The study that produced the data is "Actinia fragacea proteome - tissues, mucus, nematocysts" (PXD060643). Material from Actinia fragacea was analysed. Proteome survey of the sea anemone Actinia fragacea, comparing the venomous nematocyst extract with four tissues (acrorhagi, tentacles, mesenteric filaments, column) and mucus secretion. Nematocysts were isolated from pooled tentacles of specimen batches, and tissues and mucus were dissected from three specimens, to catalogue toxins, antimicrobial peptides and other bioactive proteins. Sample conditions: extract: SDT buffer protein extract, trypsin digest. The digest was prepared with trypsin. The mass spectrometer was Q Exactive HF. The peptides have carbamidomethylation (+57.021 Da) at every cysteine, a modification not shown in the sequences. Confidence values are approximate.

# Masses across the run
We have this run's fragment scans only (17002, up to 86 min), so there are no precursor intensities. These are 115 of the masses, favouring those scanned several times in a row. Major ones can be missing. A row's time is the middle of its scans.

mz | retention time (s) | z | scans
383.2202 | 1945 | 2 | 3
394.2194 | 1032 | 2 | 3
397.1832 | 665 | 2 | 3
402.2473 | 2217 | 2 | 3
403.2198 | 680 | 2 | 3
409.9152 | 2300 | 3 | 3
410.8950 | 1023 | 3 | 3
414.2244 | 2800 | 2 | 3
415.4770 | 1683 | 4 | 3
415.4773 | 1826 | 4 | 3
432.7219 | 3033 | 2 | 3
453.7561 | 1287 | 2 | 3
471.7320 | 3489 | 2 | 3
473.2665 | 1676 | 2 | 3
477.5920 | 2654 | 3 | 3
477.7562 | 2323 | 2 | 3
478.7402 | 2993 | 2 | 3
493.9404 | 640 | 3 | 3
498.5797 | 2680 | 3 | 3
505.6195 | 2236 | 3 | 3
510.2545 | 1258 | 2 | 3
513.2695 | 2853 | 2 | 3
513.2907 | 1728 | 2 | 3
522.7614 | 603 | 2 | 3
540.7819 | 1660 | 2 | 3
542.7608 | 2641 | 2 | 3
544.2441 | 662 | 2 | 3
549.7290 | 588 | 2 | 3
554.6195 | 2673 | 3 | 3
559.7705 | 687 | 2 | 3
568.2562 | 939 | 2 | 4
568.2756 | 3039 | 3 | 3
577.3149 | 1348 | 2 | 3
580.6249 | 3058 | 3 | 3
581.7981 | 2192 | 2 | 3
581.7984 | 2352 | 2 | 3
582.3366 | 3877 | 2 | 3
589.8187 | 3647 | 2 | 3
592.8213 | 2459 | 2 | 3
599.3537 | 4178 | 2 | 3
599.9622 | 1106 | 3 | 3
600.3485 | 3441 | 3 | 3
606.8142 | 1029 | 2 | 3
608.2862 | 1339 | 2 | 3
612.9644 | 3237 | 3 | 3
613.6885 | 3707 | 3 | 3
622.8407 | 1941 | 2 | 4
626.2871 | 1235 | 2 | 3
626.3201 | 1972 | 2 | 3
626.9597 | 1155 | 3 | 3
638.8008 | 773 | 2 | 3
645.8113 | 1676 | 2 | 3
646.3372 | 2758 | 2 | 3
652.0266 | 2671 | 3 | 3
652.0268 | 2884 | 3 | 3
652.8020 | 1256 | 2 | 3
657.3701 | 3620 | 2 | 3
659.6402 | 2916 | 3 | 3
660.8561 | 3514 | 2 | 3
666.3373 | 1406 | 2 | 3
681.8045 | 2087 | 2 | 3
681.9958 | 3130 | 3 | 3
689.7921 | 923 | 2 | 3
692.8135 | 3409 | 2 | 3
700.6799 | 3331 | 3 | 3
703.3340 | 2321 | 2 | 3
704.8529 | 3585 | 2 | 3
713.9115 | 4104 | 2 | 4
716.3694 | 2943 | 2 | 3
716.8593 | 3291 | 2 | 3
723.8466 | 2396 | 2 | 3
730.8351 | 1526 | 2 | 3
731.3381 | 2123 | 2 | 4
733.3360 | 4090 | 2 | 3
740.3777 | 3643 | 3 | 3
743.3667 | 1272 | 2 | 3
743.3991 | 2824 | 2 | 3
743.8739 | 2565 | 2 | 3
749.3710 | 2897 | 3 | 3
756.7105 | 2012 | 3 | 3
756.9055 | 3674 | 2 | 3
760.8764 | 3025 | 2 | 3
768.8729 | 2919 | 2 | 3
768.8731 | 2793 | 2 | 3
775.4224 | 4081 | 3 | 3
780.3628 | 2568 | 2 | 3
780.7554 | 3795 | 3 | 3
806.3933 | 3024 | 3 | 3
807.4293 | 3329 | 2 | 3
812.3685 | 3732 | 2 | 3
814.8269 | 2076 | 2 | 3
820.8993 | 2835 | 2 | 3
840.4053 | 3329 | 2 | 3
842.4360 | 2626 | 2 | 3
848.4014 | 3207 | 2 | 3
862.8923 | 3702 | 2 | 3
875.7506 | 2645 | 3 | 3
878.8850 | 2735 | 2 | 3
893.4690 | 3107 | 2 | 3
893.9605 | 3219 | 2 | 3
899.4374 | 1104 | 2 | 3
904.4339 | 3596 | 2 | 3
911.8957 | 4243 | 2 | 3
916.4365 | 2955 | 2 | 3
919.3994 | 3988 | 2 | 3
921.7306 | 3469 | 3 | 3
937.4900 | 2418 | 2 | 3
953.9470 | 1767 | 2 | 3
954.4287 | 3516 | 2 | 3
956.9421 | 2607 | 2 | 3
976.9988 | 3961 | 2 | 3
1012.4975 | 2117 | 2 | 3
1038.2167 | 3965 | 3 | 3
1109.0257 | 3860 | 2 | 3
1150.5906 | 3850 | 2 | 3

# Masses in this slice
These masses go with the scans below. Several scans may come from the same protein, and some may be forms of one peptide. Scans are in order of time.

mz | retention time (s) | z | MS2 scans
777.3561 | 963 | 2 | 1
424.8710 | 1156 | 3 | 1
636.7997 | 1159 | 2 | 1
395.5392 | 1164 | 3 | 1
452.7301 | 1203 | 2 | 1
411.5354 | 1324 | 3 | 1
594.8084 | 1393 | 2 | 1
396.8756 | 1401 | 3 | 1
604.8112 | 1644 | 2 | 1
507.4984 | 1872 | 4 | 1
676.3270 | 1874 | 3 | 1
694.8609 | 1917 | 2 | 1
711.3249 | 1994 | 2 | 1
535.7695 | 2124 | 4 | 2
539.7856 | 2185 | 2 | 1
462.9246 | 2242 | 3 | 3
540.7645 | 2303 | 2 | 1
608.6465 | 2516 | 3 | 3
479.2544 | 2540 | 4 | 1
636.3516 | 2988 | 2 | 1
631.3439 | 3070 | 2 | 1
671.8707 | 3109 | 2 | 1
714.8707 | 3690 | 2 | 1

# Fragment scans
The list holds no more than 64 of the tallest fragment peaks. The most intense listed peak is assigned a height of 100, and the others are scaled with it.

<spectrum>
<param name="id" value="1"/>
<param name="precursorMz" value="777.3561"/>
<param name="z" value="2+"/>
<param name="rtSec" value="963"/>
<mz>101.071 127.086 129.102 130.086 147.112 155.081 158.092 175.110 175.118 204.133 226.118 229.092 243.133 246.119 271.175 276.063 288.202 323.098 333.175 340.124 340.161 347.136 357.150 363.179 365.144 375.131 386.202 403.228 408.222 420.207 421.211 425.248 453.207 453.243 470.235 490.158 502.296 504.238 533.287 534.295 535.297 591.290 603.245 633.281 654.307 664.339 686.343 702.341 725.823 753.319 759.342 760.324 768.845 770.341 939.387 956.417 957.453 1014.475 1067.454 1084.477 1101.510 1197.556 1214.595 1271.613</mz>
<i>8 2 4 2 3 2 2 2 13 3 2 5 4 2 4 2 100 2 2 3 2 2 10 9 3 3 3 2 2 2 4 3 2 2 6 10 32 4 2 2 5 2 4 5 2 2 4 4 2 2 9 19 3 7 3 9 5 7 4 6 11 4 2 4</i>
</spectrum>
Potential peptides:
#1 NNQLQWHENNEK, 0.99
From: Major antigen-like (LOC116302485, A0A6P8ILG1, Actinia tenebrosa)
Peak identities: immonium Q = 101.07; y1-H2O = 129.10; y1-NH3 = 130.09; y1 = 147.11; b2 = 229.09; b3-NH3 = 340.12; b3 = 357.15; b4-NH3 = 453.21; b4 = 470.24; y4 = 504.24; y5 = 633.28; y10-H2O^2+ = 654.31; y6-NH3 = 753.32; precursor-NH3^2+ = 768.85; y6 = 770.34; y7-NH3 = 939.39; y7 = 956.42; y8-NH3 = 1067.45; y8 = 1084.48; y9 = 1197.56

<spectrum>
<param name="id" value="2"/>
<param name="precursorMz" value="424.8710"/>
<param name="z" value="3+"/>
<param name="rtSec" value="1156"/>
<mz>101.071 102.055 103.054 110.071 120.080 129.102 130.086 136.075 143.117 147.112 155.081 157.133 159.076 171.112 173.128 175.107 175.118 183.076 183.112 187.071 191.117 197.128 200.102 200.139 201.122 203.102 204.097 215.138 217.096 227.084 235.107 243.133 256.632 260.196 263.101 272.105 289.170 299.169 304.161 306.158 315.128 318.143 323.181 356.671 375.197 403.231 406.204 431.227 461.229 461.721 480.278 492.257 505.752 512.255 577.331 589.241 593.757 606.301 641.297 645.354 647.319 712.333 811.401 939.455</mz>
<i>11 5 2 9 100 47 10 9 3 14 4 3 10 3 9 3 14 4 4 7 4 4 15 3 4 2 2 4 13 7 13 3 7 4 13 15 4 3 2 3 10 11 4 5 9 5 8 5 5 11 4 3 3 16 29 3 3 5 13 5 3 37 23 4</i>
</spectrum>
Potential peptides:
#1 FDAQVAEHAER, 0.99
From: Major antigen-like (LOC116302485, A0A6P8ILG1, Actinia tenebrosa)
Peak identities: immonium Q = 101.07; immonium E = 102.06; immonium H = 110.07; immonium F = 120.08; int(VA-CO) = 143.12; int(DA-CO) = 159.08; int(VA) = 171.11; y1 = 175.12; int(DA) = 187.07; int(AQ) = 200.10; a2 = 235.11; y4^2+ = 256.63; b2 = 263.10; int(AQV) = 299.17; y2 = 304.16; int(DAQ) = 315.13; y6^2+ = 356.67; y3 = 375.20; y7^2+ = 406.20; y8-H2O^2+ = 461.23; y8-NH3^2+ = 461.72; y9^2+ = 505.75; y4 = 512.26; y5 = 641.30; y6 = 712.33; y7 = 811.40; y8 = 939.46

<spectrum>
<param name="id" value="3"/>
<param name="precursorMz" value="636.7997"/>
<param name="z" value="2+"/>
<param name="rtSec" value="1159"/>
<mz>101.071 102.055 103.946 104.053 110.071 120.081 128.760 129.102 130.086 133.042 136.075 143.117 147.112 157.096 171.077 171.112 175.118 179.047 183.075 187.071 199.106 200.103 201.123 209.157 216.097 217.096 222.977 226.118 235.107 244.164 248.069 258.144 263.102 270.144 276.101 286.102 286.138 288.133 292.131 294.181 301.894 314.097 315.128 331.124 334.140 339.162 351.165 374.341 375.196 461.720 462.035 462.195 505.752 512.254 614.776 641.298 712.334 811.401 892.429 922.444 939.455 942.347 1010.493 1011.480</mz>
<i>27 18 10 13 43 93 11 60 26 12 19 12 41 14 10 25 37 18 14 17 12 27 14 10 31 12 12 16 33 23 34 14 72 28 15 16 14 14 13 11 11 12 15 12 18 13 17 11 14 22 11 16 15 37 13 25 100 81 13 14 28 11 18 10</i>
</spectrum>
Same neutral mass as scan 2, at another charge and at about the same time. Recurring here: that scan's y1, y3, y4, y5, y6, y7, y8 and y9^2+.
Potential peptides:
#1 FDAQVAEHAER, 0.99
From: Major antigen-like (LOC116302485, A0A6P8ILG1, Actinia tenebrosa)
Peak identities: immonium Q = 101.07; immonium E = 102.06; immonium H = 110.07; immonium F = 120.08; int(VA-CO) = 143.12; int(VA) = 171.11; y1 = 175.12; int(DA) = 187.07; int(AQ) = 200.10; a2 = 235.11; b2 = 263.10; int(DAQ) = 315.13; b3 = 334.14; y3 = 375.20; y8-NH3^2+ = 461.72; b4 = 462.20; y9^2+ = 505.75; y4 = 512.25; y5 = 641.30; y6 = 712.33; y7 = 811.40; y8 = 939.46; y9 = 1010.49

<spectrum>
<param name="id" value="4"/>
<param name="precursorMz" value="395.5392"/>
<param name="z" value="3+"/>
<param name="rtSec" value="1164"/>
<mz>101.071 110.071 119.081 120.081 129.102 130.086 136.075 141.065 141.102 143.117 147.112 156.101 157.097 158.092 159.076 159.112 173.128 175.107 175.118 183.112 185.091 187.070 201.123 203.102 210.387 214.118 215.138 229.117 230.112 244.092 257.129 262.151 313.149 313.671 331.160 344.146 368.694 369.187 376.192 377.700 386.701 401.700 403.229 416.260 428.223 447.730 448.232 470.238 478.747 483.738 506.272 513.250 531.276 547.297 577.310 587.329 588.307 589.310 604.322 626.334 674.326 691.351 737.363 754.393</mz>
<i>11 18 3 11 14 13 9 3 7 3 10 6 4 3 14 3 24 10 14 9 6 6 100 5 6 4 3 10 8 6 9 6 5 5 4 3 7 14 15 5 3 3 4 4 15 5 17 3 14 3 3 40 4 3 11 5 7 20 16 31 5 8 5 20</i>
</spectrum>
Potential peptides:
#1 DLTTQLHNSR, 0.99
From: Major antigen-like (LOC116302485, A0A6P8ILG1, Actinia tenebrosa)
Peak identities: immonium Q = 101.07; immonium H = 110.07; y1-NH3 = 158.09; int(TT-CO) = 175.11; y1 = 175.12; int(TT-H2O) = 185.09; a2 = 201.12; int(TT) = 203.10; int(LT) = 215.14; b2 = 229.12; int(TQ) = 230.11; y4^2+ = 257.13; y2 = 262.15; int(TTQ-H2O) = 313.15; y5^2+ = 313.67; int(TTQ) = 331.16; y6-H2O^2+ = 368.69; y6-NH3^2+ = 369.19; y3 = 376.19; y6^2+ = 377.70; y7^2+ = 428.22; y8-NH3^2+ = 470.24; y8^2+ = 478.75; y4 = 513.25; y5 = 626.33; y6-NH3 = 737.36; y6 = 754.39

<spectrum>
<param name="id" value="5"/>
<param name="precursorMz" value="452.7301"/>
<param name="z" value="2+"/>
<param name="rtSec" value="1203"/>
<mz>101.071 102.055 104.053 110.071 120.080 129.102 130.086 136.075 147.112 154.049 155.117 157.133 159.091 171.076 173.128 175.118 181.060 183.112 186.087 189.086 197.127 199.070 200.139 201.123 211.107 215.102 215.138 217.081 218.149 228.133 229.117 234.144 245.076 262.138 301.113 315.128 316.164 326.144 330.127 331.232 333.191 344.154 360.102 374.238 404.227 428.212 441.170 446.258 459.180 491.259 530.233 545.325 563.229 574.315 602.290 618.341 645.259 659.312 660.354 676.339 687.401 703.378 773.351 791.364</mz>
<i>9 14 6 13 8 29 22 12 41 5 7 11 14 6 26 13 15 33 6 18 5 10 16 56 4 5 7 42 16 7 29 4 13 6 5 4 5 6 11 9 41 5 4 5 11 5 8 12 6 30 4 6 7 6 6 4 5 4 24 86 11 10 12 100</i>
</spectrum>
Potential peptides:
#1 LDGQSAWK, 0.99
From: Major antigen-like (LOC116302485, A0A6P8ILG1, Actinia tenebrosa)
Peak identities: immonium Q = 101.07; y1-H2O = 129.10; y1-NH3 = 130.09; y1 = 147.11; immonium W = 159.09; int(GQ) = 186.09; a2 = 201.12; b2-H2O = 211.11; b2 = 229.12; int(DGQ) = 301.11; y2-NH3 = 316.16; y2 = 333.19; int(GQSA) = 344.15; y3 = 404.23; y4 = 491.26; y5-NH3 = 602.29; y6-NH3 = 659.31; y6 = 676.34; y7-H2O = 773.35; y7 = 791.36

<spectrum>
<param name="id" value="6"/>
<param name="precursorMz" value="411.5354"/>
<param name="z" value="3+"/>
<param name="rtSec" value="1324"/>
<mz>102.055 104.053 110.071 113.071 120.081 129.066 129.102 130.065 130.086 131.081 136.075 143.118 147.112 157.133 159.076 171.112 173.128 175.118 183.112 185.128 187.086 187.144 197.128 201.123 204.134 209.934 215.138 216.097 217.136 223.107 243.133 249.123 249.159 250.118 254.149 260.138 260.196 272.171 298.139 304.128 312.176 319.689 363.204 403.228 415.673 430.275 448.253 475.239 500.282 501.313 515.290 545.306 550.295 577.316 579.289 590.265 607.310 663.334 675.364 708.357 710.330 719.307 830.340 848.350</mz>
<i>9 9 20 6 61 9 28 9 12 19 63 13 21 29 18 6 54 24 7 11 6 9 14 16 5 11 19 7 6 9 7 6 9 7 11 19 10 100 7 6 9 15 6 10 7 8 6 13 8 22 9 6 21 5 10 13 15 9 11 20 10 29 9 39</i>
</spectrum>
Potential peptides:
#1 IASLEEDYHR, 0.99
From: Major antigen-like (LOC116302485, A0A6P8ILG1, Actinia tenebrosa)
Peak identities: immonium E = 102.06; immonium H = 110.07; immonium Y = 136.08; a2 = 157.13; y1 = 175.12; b2 = 185.13; b3-H2O = 254.15; y2 = 312.18; y6-H2O^2+ = 415.67; y3 = 475.24; y4 = 590.27; y5 = 719.31; y6-H2O = 830.34; y6 = 848.35

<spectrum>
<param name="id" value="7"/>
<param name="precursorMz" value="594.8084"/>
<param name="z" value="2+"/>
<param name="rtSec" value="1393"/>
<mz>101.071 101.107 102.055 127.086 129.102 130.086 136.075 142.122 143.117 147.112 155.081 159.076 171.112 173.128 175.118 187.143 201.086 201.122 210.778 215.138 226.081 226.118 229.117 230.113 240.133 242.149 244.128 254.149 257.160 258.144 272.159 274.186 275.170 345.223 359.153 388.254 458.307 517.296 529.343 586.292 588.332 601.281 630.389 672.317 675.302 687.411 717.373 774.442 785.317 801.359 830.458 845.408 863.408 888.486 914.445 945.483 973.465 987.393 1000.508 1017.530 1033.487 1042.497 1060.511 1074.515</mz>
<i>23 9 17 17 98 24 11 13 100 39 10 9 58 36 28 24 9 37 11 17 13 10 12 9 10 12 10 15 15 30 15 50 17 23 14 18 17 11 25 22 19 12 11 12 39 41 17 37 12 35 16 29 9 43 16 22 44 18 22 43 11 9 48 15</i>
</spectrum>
Potential peptides:
#1 KDDLEAELQK, 0.99
From: Major antigen-like (LOC116302485, A0A6P8ILG1, Actinia tenebrosa)
Peak identities: immonium Q = 101.07; a1 = 101.11; immonium E = 102.06; y1-H2O = 129.10; y1-NH3 = 130.09; y1 = 147.11; b2-H2O = 226.12; b2 = 244.13; y2-H2O = 257.16; y2-NH3 = 258.14; y2 = 275.17; b3 = 359.15; y3 = 388.25; y4 = 517.30; precursor-NH3^2+ = 586.29; y5 = 588.33; b5 = 601.28; b6 = 672.32; y6 = 717.37; b7 = 801.36; y7 = 830.46; b8 = 914.45; y8 = 945.48; b9 = 1042.50; y9 = 1060.51
Probable co-eluting peptide: AVENSGTALAVR [z=2] - b2 = 171.11; y1 = 175.12; y2 = 274.19; y3 = 345.22; y4 = 458.31; y5 = 529.34; y6 = 630.39; y7 = 687.41; y8 = 774.44; y9 = 888.49; y10 = 1017.53

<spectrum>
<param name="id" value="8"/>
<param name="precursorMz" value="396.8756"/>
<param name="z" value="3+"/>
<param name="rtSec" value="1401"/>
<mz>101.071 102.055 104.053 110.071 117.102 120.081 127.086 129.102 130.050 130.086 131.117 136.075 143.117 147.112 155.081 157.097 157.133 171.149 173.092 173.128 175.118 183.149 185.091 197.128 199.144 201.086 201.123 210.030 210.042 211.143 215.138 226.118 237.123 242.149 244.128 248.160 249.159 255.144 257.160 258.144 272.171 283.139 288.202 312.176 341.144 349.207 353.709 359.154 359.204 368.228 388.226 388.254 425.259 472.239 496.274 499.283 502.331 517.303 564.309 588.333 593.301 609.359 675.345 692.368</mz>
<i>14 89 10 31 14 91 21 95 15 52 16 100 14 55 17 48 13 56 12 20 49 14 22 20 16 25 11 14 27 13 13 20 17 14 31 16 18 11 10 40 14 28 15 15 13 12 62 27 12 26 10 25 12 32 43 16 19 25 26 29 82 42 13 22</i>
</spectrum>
The same neutral mass as scan 7, in a different charge state and at about the same time. Shared peaks include that scan's b2, b3, y1, y3 and y5.
Potential peptides:
#1 KDDLEAELQK, 0.99
From: Major antigen-like (LOC116302485, A0A6P8ILG1, Actinia tenebrosa)
Peak identities: immonium Q = 101.07; immonium E = 102.06; y1-H2O = 129.10; y1-NH3 = 130.09; y1 = 147.11; b2-H2O = 226.12; b2 = 244.13; y2-H2O = 257.16; y2-NH3 = 258.14; b3-H2O = 341.14; b3 = 359.15; y3 = 388.25; b4 = 472.24; y4-H2O = 499.28; y5 = 588.33

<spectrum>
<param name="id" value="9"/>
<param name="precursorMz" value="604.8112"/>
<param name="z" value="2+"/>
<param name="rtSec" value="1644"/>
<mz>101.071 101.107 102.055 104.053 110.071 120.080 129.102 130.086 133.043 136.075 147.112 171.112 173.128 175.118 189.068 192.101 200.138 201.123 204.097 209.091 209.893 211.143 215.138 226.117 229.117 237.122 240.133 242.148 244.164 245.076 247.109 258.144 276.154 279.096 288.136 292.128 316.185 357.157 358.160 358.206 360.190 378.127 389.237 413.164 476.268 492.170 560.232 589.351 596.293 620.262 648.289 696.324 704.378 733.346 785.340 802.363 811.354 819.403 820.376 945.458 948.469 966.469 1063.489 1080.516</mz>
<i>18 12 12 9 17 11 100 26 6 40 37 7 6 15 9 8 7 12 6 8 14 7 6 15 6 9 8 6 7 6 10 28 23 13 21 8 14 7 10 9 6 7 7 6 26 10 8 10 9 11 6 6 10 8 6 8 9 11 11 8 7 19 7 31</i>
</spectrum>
Potential peptides:
#1 KNFDDISIEK, 0.99
From: Major antigen-like (LOC116302485, A0A6P8ILG1, Actinia tenebrosa)
Peak identities: a1 = 101.11; immonium E = 102.06; immonium F = 120.08; y1-H2O = 129.10; y1-NH3 = 130.09; y1 = 147.11; b2-NH3 = 226.12; y2-H2O = 258.14; y2 = 276.15; int(FDD) = 378.13; y3 = 389.24; y4 = 476.27; int(NFDD) = 492.17; y5 = 589.35; precursor-NH3^2+ = 596.29; b5 = 620.26; y6 = 704.38; b6 = 733.35; b7-H2O = 802.36; y7 = 819.40; b7 = 820.38; y8-H2O = 948.47; y8 = 966.47; y9-NH3 = 1063.49; y9 = 1080.52

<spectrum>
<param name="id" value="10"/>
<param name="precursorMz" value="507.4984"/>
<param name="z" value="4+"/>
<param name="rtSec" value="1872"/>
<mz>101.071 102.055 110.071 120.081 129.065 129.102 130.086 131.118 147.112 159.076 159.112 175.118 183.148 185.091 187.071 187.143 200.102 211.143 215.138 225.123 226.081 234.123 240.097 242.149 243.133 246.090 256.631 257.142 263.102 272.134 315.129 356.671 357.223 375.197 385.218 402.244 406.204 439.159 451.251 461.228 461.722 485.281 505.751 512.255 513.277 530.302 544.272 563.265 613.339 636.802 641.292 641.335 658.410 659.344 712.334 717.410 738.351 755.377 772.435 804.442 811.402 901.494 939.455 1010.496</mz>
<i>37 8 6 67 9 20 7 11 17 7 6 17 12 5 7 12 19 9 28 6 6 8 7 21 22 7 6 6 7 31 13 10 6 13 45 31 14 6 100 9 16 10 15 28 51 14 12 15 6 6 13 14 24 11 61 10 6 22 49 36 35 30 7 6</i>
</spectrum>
Relative to scan 2, the neutral mass is about 754.37 Da heavier. Recurring here: scan 2's y4^2+, y5, y6, y6^2+, y7, y7^2+, y8 and y9^2+.
Potential peptides:
#1 RDLQQNFDAQVAEHAER, 0.99
From: Major antigen-like (LOC116302485, A0A6P8ILG1, Actinia tenebrosa)
Peak identities: immonium Q = 101.07; immonium E = 102.06; immonium H = 110.07; immonium F = 120.08; int(DA-CO) = 159.08; y1 = 175.12; int(DA) = 187.07; int(AQ) = 200.10; int(LQ) = 242.15; y4^2+ = 256.63; b4^2+ = 257.14; int(FD) = 263.10; b2 = 272.13; int(DAQ) = 315.13; y6^2+ = 356.67; a3 = 357.22; y3 = 375.20; b3 = 385.22; y7^2+ = 406.20; y8-H2O^2+ = 461.23; y8-NH3^2+ = 461.72; a4 = 485.28; y9^2+ = 505.75; y4 = 512.26; b4 = 513.28; y10^2+ = 563.27; a5 = 613.34; y11^2+ = 636.80; y5 = 641.29; b5 = 641.34; y6 = 712.33; b6-NH3 = 738.35; b6 = 755.38; y7 = 811.40; y8 = 939.46; y9 = 1010.50

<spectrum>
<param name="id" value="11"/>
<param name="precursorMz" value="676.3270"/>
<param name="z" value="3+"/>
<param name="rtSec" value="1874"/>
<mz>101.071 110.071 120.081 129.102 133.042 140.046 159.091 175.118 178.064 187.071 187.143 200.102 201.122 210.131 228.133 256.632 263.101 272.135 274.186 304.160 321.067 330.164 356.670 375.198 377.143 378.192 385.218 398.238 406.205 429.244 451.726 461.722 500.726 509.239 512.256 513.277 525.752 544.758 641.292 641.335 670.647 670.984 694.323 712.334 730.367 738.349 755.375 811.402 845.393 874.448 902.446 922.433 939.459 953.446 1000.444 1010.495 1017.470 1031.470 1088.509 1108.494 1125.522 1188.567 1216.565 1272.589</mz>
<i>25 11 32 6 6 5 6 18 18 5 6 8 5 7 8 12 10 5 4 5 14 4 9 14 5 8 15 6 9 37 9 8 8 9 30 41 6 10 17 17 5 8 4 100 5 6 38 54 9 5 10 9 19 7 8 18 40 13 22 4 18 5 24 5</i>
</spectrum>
The same neutral mass as scan 10, in a different charge state and at about the same time. The peaks in common include scan 10's y4^2+, y5, y6, y6^2+, y7, y7^2+, y8 and y9.
Potential peptides:
#1 RDLQQNFDAQVAEHAER, 0.99
From: Major antigen-like (LOC116302485, A0A6P8ILG1, Actinia tenebrosa)
Peak identities: immonium Q = 101.07; immonium H = 110.07; immonium F = 120.08; y1 = 175.12; int(DA) = 187.07; int(AQ) = 200.10; int(QV) = 228.13; y4^2+ = 256.63; int(FD) = 263.10; b2 = 272.14; y2 = 304.16; y6^2+ = 356.67; y3 = 375.20; int(NFD) = 377.14; b6^2+ = 378.19; b3 = 385.22; y7^2+ = 406.21; b7^2+ = 451.73; y8-NH3^2+ = 461.72; b8-NH3^2+ = 500.73; b8^2+ = 509.24; y4 = 512.26; b4 = 513.28; b9^2+ = 544.76; y5 = 641.29; b5 = 641.34; precursor-NH3^3+ = 670.65; precursor-NH3^3+ iso1 = 670.98; y6-H2O = 694.32; y6 = 712.33; b6-NH3 = 738.35; b6 = 755.38; y7 = 811.40; a7 = 874.45; b7 = 902.45; y8-NH3 = 922.43; y8 = 939.46; b8-NH3 = 1000.44; y9 = 1010.50; b8 = 1017.47; b9 = 1088.51; y10-NH3 = 1108.49; y10 = 1125.52; a10 = 1188.57; b10 = 1216.57; y11 = 1272.59

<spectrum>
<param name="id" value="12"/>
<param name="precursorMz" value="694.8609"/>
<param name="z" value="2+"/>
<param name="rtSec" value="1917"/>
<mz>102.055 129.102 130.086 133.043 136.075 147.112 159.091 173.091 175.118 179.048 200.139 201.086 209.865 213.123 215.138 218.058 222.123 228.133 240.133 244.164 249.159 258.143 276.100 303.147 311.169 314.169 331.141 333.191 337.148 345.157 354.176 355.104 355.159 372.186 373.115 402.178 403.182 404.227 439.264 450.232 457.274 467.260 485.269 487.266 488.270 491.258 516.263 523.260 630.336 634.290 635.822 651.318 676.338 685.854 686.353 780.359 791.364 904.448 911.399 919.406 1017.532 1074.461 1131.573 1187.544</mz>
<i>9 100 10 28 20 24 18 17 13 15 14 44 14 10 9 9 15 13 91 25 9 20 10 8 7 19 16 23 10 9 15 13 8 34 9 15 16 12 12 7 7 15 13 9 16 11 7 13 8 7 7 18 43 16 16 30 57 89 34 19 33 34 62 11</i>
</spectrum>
Compared with scan 5, this peptide measures about 484.26 Da heavier. Shared peaks include scan 5's y1, y2, y3, y4, y6 and y7.
Potential peptides:
#1 EKNILDGQSAWK, 0.99
From: Major antigen-like (LOC116302485, A0A6P8ILG1, Actinia tenebrosa)
Peak identities: a1 = 102.06; y1-H2O = 129.10; y1-NH3 = 130.09; y1 = 147.11; immonium W = 159.09; int(NI-CO) = 200.14; int(NI) = 228.13; b2-H2O = 240.13; b2 = 258.14; y2 = 333.19; b3-H2O = 354.18; b3-NH3 = 355.16; b3 = 372.19; y3 = 404.23; a4 = 457.27; b4-H2O = 467.26; b4 = 485.27; y4 = 491.26; y11^2+ = 630.34; y6 = 676.34; precursor-H2O^2+ = 685.85; precursor-H2O^2+ iso1 = 686.35; y7 = 791.36; y8 = 904.45; y9 = 1017.53; y10 = 1131.57

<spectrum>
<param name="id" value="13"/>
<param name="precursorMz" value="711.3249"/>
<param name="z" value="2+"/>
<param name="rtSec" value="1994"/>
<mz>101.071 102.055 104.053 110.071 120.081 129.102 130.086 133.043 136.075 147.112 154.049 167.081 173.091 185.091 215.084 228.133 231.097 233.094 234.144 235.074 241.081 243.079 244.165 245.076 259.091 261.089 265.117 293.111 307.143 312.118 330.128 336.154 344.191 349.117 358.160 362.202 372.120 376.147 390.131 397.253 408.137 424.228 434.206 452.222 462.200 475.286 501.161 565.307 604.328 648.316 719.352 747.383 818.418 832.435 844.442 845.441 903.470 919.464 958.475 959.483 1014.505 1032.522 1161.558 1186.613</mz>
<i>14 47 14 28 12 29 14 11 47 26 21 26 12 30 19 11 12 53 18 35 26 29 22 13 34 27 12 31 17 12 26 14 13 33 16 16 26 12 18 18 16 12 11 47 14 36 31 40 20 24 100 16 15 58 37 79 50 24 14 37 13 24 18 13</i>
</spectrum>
Potential peptides:
#1 EMEEALN[Deamidated]ELQSK, 0.99
From: Major antigen-like (LOC116302485, A0A6P8ILG1, Actinia tenebrosa)
Peak identities: immonium Q = 101.07; a1 = 102.06; immonium M = 104.05; y1-H2O = 129.10; y1-NH3 = 130.09; y1 = 147.11; a2 = 233.09; y2 = 234.14; b2-H2O = 243.08; b2 = 261.09; int(EEA-H2O) = 312.12; int(EEA) = 330.13; y3-H2O = 344.19; int(LN[Deamidated]E) = 358.16; y3 = 362.20; b3-H2O = 372.12; b3 = 390.13; y4 = 475.29; b4-H2O = 501.16; y5 = 604.33; y6 = 719.35; y7 = 832.44; y8 = 903.47; y9-H2O = 1014.51; y9 = 1032.52; y10 = 1161.56

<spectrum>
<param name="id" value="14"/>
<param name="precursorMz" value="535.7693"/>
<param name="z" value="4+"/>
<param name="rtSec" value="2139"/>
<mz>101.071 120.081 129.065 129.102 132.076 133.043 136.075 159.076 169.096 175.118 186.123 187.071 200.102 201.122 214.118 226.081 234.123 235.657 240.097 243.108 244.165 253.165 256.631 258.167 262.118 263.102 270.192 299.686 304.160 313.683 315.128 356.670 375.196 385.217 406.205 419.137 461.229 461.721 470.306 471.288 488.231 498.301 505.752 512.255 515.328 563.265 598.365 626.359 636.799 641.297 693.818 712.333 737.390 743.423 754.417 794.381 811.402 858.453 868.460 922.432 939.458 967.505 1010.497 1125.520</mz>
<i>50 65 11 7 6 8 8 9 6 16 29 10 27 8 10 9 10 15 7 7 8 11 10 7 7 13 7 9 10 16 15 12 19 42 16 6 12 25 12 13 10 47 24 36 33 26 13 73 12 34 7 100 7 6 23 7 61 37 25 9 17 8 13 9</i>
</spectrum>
Compared with scan 10, this peptide measures about 113.08 Da heavier. Recurring here: that scan's y6^2+, y7, y7^2+, y8, y9, y9^2+, y10^2+ and y11^2+. Moved by the same mass, divided by the ion's charge: scan 10's b2 to 385.22 (b3 here), b3 to 498.30 (b4 here), b4 to 626.36 (b5 here), b4^2+ to 313.68 (b5^2+ here), b5 to 754.42 (b6 here).
Potential peptides:
#1 LRDLQQNFDAQVAEHAER, 0.99
From: Major antigen-like (LOC116302485, A0A6P8ILG1, Actinia tenebrosa)
Peak identities: immonium Q = 101.07; immonium F = 120.08; int(DA-CO) = 159.08; y1 = 175.12; int(DA) = 187.07; int(AQ) = 200.10; int(NF-CO) = 234.12; int(QN) = 243.11; b2-NH3 = 253.17; y4^2+ = 256.63; int(NF) = 262.12; int(FD) = 263.10; b2 = 270.19; y2 = 304.16; b5^2+ = 313.68; int(DAQ) = 315.13; y6^2+ = 356.67; y3 = 375.20; b3 = 385.22; y7^2+ = 406.21; y8-H2O^2+ = 461.23; y8-NH3^2+ = 461.72; a4 = 470.31; b4 = 498.30; y9^2+ = 505.75; y4 = 512.26; y10^2+ = 563.27; a5 = 598.37; b5 = 626.36; y11^2+ = 636.80; y5 = 641.30; y12^2+ = 693.82; y6 = 712.33; b6-NH3 = 737.39; b6 = 754.42; y7-NH3 = 794.38; y7 = 811.40; b7 = 868.46; y8-NH3 = 922.43; y8 = 939.46; y9 = 1010.50; y10 = 1125.52

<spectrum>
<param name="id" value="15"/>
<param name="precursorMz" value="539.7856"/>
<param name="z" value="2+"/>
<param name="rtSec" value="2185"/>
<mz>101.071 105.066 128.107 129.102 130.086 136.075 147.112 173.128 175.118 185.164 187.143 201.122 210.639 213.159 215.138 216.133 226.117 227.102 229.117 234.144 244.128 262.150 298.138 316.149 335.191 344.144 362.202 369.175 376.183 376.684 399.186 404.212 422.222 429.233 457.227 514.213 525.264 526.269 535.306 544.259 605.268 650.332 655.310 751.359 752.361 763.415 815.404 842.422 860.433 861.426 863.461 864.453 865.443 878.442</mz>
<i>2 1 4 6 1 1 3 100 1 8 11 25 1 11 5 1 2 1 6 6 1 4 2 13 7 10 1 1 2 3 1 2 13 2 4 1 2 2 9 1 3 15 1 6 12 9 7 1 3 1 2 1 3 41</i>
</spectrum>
Potential peptides:
#1 SIDIDISTSK, 0.99
From: Major antigen-like (LOC116302485, A0A6P8ILG1, Actinia tenebrosa)
Peak identities: y1-H2O = 129.10; y1-NH3 = 130.09; y1 = 147.11; a2 = 173.13; b2 = 201.12; y2-H2O = 216.13; int(ID) = 229.12; y2 = 234.14; b3-H2O = 298.14; b3 = 316.15; y3 = 335.19; int(DID) = 344.14; y4-H2O = 404.21; y4 = 422.22; b4 = 429.23; int(IDID) = 457.23; y5 = 535.31; b5 = 544.26; y6 = 650.33; y7 = 763.42; y8-H2O = 860.43; y8 = 878.44

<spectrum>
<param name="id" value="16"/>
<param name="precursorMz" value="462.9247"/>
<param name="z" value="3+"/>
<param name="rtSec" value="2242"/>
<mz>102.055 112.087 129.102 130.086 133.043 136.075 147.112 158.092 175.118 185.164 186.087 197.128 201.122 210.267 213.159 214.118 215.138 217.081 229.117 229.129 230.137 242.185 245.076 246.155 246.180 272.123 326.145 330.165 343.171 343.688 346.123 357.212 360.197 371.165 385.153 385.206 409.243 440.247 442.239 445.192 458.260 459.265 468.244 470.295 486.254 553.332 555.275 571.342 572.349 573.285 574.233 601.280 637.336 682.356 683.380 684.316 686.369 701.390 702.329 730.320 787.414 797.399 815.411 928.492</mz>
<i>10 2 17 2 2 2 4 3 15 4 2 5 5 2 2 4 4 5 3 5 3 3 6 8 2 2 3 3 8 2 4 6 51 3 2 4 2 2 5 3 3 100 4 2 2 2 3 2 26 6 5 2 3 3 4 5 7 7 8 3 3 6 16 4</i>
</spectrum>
Potential peptides:
#1 IKDLTDEIVNAR, 0.99
From: Major antigen-like (LOC116302485, A0A6P8ILG1, Actinia tenebrosa)
Peak identities: immonium E = 102.06; immonium R-NH3 = 112.09; y1-NH3 = 158.09; y1 = 175.12; int(IV-CO) = 185.16; int(NA) = 186.09; int(LT-H2O) = 197.13; int(DL-CO) = 201.12; int(IV) = 213.16; int(VN) = 214.12; int(LT) = 215.14; int(TD) = 217.08; int(DL) = 229.12; y2-NH3 = 229.13; y4^2+ = 230.14; b2 = 242.19; int(DE) = 245.08; y2 = 246.16; int(DLT) = 330.17; y3-NH3 = 343.17; b6^2+ = 343.69; int(TDE) = 346.12; b3 = 357.21; y3 = 360.20; y4-NH3 = 442.24; int(DLTD) = 445.19; int(KDLT) = 458.26; y4 = 459.27; b4 = 470.30; b5-H2O = 553.33; b5 = 571.34; y5 = 572.35; y10^2+ = 573.29; y11^2+ = 637.34; y6-H2O = 683.38; b6 = 686.37; y6 = 701.39; a7 = 787.41; b7-H2O = 797.40; b7 = 815.41; b8 = 928.49

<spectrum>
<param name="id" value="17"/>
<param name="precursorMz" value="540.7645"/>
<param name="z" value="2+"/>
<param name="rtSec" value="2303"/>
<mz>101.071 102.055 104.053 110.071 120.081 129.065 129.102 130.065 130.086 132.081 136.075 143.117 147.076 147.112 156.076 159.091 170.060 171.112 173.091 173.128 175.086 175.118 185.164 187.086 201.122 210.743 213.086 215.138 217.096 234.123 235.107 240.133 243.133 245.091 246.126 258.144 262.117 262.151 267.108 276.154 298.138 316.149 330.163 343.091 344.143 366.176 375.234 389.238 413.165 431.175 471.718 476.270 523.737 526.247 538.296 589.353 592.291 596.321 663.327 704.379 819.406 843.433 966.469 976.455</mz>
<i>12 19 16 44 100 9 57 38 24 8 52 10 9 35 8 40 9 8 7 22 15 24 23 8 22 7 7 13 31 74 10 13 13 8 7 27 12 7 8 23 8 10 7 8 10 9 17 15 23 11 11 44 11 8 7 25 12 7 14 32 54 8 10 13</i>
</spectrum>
Compared with scan 9, this peptide measures about 128.09 Da lighter. Shared peaks include scan 9's y1, y2, y3, y4, y5, y6, y7 and y8.
Potential peptides:
#1 NFDDISIEK, 0.99
From: Major antigen-like (LOC116302485, A0A6P8ILG1, Actinia tenebrosa)
Peak identities: immonium E = 102.06; immonium F = 120.08; y1-H2O = 129.10; y1-NH3 = 130.09; y1 = 147.11; a2 = 234.12; b2-NH3 = 245.09; y2-H2O = 258.14; b2 = 262.12; y2 = 276.15; int(DIS-H2O) = 298.14; int(DIS) = 316.15; int(SIE) = 330.16; int(DDI) = 344.14; y3 = 389.24; int(DDIS) = 431.18; y4 = 476.27; y5 = 589.35; y6 = 704.38; y7 = 819.41; y8 = 966.47

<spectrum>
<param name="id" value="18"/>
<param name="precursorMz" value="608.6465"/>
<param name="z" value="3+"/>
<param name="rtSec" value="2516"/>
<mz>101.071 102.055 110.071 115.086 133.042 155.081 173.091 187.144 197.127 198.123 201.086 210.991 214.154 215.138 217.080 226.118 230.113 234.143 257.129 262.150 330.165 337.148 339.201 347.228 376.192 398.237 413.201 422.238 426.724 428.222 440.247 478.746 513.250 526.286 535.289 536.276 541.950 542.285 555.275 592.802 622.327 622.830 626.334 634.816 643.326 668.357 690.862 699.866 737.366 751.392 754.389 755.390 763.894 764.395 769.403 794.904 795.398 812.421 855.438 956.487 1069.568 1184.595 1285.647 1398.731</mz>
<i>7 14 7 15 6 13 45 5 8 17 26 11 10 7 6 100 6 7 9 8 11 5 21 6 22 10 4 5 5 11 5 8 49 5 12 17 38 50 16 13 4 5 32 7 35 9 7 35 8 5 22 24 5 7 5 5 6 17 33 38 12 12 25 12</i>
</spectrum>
Relative to scan 4, this peptide measures about 639.32 Da heavier. Shared peaks include scan 4's y2, y3, y4, y4^2+, y5, y6, y7^2+ and y8^2+.
Potential peptides:
#1 AEPQITDLTTQLHNSR, 0.99
From: Major antigen-like (LOC116302485, A0A6P8ILG1, Actinia tenebrosa)
Peak identities: immonium Q = 101.07; immonium E = 102.06; immonium H = 110.07; a2 = 173.09; int(IT-CO) = 187.14; int(IT-H2O) = 197.13; int(PQ-CO) = 198.12; b2 = 201.09; int(IT) = 215.14; int(TD) = 217.08; int(PQ) = 226.12; int(TQ) = 230.11; y4^2+ = 257.13; y2 = 262.15; int(ITD) = 330.17; int(PQI) = 339.20; y3 = 376.19; y7^2+ = 428.22; int(PQIT) = 440.25; y8^2+ = 478.75; y4 = 513.25; y9-H2O^2+ = 526.29; y9^2+ = 535.29; y14^3+ = 541.95; y14^3+ iso1 = 542.29; int(PQITD) = 555.28; y10^2+ = 592.80; y5 = 626.33; y11-NH3^2+ = 634.82; y11^2+ = 643.33; int(PQITDL) = 668.36; y12-H2O^2+ = 690.86; y12^2+ = 699.87; y6-NH3 = 737.37; y6 = 754.39; y13-NH3^2+ = 755.39; y13^2+ = 763.89; y13^2+ iso1 = 764.40; y14^2+ = 812.42; y7 = 855.44; y8 = 956.49; y9 = 1069.57; y10 = 1184.60; y11 = 1285.65; y12 = 1398.73

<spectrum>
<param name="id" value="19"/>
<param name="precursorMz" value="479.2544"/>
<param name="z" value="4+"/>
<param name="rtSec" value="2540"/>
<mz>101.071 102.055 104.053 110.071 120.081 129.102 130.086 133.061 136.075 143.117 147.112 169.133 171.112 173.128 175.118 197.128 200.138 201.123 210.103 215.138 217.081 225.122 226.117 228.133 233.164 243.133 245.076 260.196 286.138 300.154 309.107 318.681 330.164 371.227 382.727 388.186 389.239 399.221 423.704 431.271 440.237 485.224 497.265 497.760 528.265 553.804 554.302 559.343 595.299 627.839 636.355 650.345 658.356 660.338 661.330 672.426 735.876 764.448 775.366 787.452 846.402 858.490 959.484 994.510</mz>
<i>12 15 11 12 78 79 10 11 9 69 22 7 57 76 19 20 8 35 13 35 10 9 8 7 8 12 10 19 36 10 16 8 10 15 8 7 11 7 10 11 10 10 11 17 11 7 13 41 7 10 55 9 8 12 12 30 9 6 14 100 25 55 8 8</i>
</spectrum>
Potential peptides:
#1 LEDEIKNLLADNDKQR, 0.90
From: Major antigen-like (LOC116302485, A0A6P8ILG1, Actinia tenebrosa)
Peak identities: immonium Q = 101.07; immonium E = 102.06; y1 = 175.12; a2 = 215.14; b2-H2O = 225.12; b2 = 243.13; a3 = 330.16; y6^2+ = 388.19; y7^2+ = 423.70; y3 = 431.27; y5 = 660.34; y6 = 775.37; y7 = 846.40; y8 = 959.48

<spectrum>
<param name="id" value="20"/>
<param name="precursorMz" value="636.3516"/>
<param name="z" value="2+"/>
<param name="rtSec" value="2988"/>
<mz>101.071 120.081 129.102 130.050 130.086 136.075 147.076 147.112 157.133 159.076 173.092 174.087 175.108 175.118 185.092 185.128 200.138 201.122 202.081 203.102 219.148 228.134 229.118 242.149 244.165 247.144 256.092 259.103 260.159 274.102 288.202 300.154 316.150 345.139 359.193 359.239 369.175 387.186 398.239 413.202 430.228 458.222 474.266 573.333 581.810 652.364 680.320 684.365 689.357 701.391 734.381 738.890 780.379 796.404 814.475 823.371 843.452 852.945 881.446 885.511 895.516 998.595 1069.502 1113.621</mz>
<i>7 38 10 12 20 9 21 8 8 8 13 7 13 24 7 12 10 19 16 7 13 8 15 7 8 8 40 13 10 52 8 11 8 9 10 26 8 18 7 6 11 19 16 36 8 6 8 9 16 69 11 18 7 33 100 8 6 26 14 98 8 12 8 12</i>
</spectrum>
Potential peptides:
#1 ASDLALQVDALR, 0.99
From: Major antigen-like (LOC116302485, A0A6P8ILG1, Actinia tenebrosa)
Peak identities: immonium Q = 101.07; int(LA-CO) = 157.13; b2 = 159.08; y1 = 175.12; int(LA) = 185.13; int(QV-CO) = 200.14; int(DL-CO) = 201.12; int(QV) = 228.13; int(DL) = 229.12; int(LQ) = 242.15; b3-H2O = 256.09; b3 = 274.10; y2 = 288.20; int(DLA) = 300.15; int(SDL) = 316.15; a4 = 359.19; y3 = 359.24; b4-H2O = 369.18; b4 = 387.19; a5 = 430.23; b5 = 458.22; y4 = 474.27; y5 = 573.33; y6-NH3 = 684.37; y6 = 701.39; y7 = 814.48; y8 = 885.51; y9 = 998.60; y10 = 1113.62

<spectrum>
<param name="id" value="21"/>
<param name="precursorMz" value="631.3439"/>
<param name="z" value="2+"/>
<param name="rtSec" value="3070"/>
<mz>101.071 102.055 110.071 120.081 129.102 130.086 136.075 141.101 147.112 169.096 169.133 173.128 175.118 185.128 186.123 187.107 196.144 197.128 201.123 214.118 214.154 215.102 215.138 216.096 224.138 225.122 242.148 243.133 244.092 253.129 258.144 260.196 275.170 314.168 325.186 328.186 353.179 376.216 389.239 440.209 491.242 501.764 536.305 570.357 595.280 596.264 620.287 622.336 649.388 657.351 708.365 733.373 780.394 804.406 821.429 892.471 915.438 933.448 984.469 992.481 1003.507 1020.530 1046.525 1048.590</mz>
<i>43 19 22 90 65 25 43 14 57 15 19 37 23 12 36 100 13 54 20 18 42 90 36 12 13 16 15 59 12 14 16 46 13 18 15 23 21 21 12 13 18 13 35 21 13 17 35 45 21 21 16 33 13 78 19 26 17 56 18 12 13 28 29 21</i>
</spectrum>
Potential peptides: not identified

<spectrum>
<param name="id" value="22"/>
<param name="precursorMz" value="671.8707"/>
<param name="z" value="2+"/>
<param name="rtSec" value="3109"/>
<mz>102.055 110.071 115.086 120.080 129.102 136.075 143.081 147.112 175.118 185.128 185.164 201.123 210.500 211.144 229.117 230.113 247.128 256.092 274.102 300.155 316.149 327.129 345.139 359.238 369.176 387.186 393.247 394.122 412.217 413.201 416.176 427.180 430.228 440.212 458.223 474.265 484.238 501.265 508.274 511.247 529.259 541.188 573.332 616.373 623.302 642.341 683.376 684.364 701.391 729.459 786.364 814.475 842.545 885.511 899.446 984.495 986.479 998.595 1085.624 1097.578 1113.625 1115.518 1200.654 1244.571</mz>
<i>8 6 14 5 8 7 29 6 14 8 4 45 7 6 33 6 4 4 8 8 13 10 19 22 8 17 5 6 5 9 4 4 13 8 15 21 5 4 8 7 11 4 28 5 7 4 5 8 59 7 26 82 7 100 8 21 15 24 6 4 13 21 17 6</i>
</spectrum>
Compared with scan 20, this peptide measures about 71.04 Da heavier. Shared peaks include scan 20's y3, y4, y5, y6, y7, y8, y9 and y10. Moved by the same mass: that scan's b2 to 230.11 (b3 here), b3 to 345.14 (b4 here), b4 to 458.22 (b5 here), b5 to 529.26 (b6 here).
Potential peptides:
#1 AASDLALQVDALR, 0.99
From: Major antigen-like (LOC116302485, A0A6P8ILG1, Actinia tenebrosa)
Peak identities: a2 = 115.09; b2 = 143.08; y1 = 175.12; int(LA) = 185.13; int(DL-CO) = 201.12; int(DL) = 229.12; b3 = 230.11; int(ASD-H2O) = 256.09; int(ASD) = 274.10; int(DLA) = 300.16; int(SDL) = 316.15; b4-H2O = 327.13; b4 = 345.14; y3 = 359.24; int(ASDL) = 387.19; a5 = 430.23; b5-H2O = 440.21; b5 = 458.22; y4 = 474.27; a6 = 501.27; b6-H2O = 511.25; b6 = 529.26; y5 = 573.33; b7 = 642.34; y6-H2O = 683.38; y6-NH3 = 684.36; y6 = 701.39; y7 = 814.48; y8 = 885.51; b10 = 984.50; y9 = 998.60; y10 = 1113.63; y11 = 1200.65

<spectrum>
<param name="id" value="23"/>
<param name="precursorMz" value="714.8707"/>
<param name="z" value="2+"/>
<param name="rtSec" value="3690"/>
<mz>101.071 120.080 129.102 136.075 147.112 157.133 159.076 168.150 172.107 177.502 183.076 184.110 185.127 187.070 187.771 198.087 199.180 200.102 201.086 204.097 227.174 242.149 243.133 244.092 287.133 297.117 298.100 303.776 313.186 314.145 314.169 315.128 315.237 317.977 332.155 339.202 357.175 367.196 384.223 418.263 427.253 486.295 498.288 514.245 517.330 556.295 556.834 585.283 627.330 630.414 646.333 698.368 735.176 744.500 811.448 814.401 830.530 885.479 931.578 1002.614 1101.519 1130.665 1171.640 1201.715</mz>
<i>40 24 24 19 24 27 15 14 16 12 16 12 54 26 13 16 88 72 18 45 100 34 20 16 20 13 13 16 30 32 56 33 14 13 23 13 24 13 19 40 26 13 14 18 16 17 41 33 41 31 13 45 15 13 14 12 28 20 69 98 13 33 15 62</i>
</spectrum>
Potential peptides:
#1 IAELEAALQSAQNA, 0.99
From: Major antigen-like (LOC116302485, A0A6P8ILG1, Actinia tenebrosa)
Peak identities: immonium Q = 101.07; a2 = 157.13; b2 = 185.13; y2-NH3 = 187.07; y2 = 204.10; int(QSA) = 287.13; int(ALQ) = 313.19; y3-H2O = 314.15; b3 = 314.17; y3-NH3 = 315.13; y3 = 332.16; int(AALQ) = 384.22; b4 = 427.25; b5 = 556.30; b6 = 627.33; b7 = 698.37; b8 = 811.45

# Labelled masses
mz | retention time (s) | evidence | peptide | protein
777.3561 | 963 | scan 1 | NNQLQWHENNEK | Major antigen-like (A0A6P8ILG1)
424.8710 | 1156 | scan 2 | FDAQVAEHAER | Major antigen-like (A0A6P8ILG1)
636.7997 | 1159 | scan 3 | FDAQVAEHAER | Major antigen-like (A0A6P8ILG1)
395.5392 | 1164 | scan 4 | DLTTQLHNSR | Major antigen-like (A0A6P8ILG1)
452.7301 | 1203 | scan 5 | LDGQSAWK | Major antigen-like (A0A6P8ILG1)
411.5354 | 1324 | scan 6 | IASLEEDYHR | Major antigen-like (A0A6P8ILG1)
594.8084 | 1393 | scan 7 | KDDLEAELQK | Major antigen-like (A0A6P8ILG1)
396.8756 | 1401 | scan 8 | KDDLEAELQK | Major antigen-like (A0A6P8ILG1)
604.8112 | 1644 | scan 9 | KNFDDISIEK | Major antigen-like (A0A6P8ILG1)
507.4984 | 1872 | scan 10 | RDLQQNFDAQVAEHAER | Major antigen-like (A0A6P8ILG1)
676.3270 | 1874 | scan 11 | RDLQQNFDAQVAEHAER | Major antigen-like (A0A6P8ILG1)
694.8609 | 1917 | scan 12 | EKNILDGQSAWK | Major antigen-like (A0A6P8ILG1)
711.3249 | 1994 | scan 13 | EMEEALN[Deamidated]ELQSK | Major antigen-like (A0A6P8ILG1)
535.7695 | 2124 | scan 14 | LRDLQQNFDAQVAEHAER | Major antigen-like (A0A6P8ILG1)
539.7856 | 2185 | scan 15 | SIDIDISTSK | Major antigen-like (A0A6P8ILG1)
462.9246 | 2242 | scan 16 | IKDLTDEIVNAR | Major antigen-like (A0A6P8ILG1)
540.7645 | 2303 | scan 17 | NFDDISIEK | Major antigen-like (A0A6P8ILG1)
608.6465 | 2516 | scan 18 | AEPQITDLTTQLHNSR | Major antigen-like (A0A6P8ILG1)
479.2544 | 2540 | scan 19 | LEDEIKNLLADNDKQR | Major antigen-like (A0A6P8ILG1)
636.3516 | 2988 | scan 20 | ASDLALQVDALR | Major antigen-like (A0A6P8ILG1)
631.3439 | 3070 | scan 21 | unlabelled | -
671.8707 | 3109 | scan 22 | AASDLALQVDALR | Major antigen-like (A0A6P8ILG1)
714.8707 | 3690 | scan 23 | IAELEAALQSAQNA | Major antigen-like (A0A6P8ILG1)

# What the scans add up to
- Scans 1, 2, 3, 4, 5, 6, 7, 8, 9, 10, 11, 12, 13, 14, 15, 16, 17, 18, 19, 20, 22 and 23: 19 peptides of Major antigen-like (LOC116302485, A0A6P8ILG1, Actinia tenebrosa). These scans cover residues 1763-1772, 1805-1814, 1846-1858, 1865-1876, 2041-2050, 2093-2104, 2110-2121, 2164-2175, 2206-2219, 2276-2293, 2300-2315, 2342-2357 and 2438-2447 of its 2835 residues.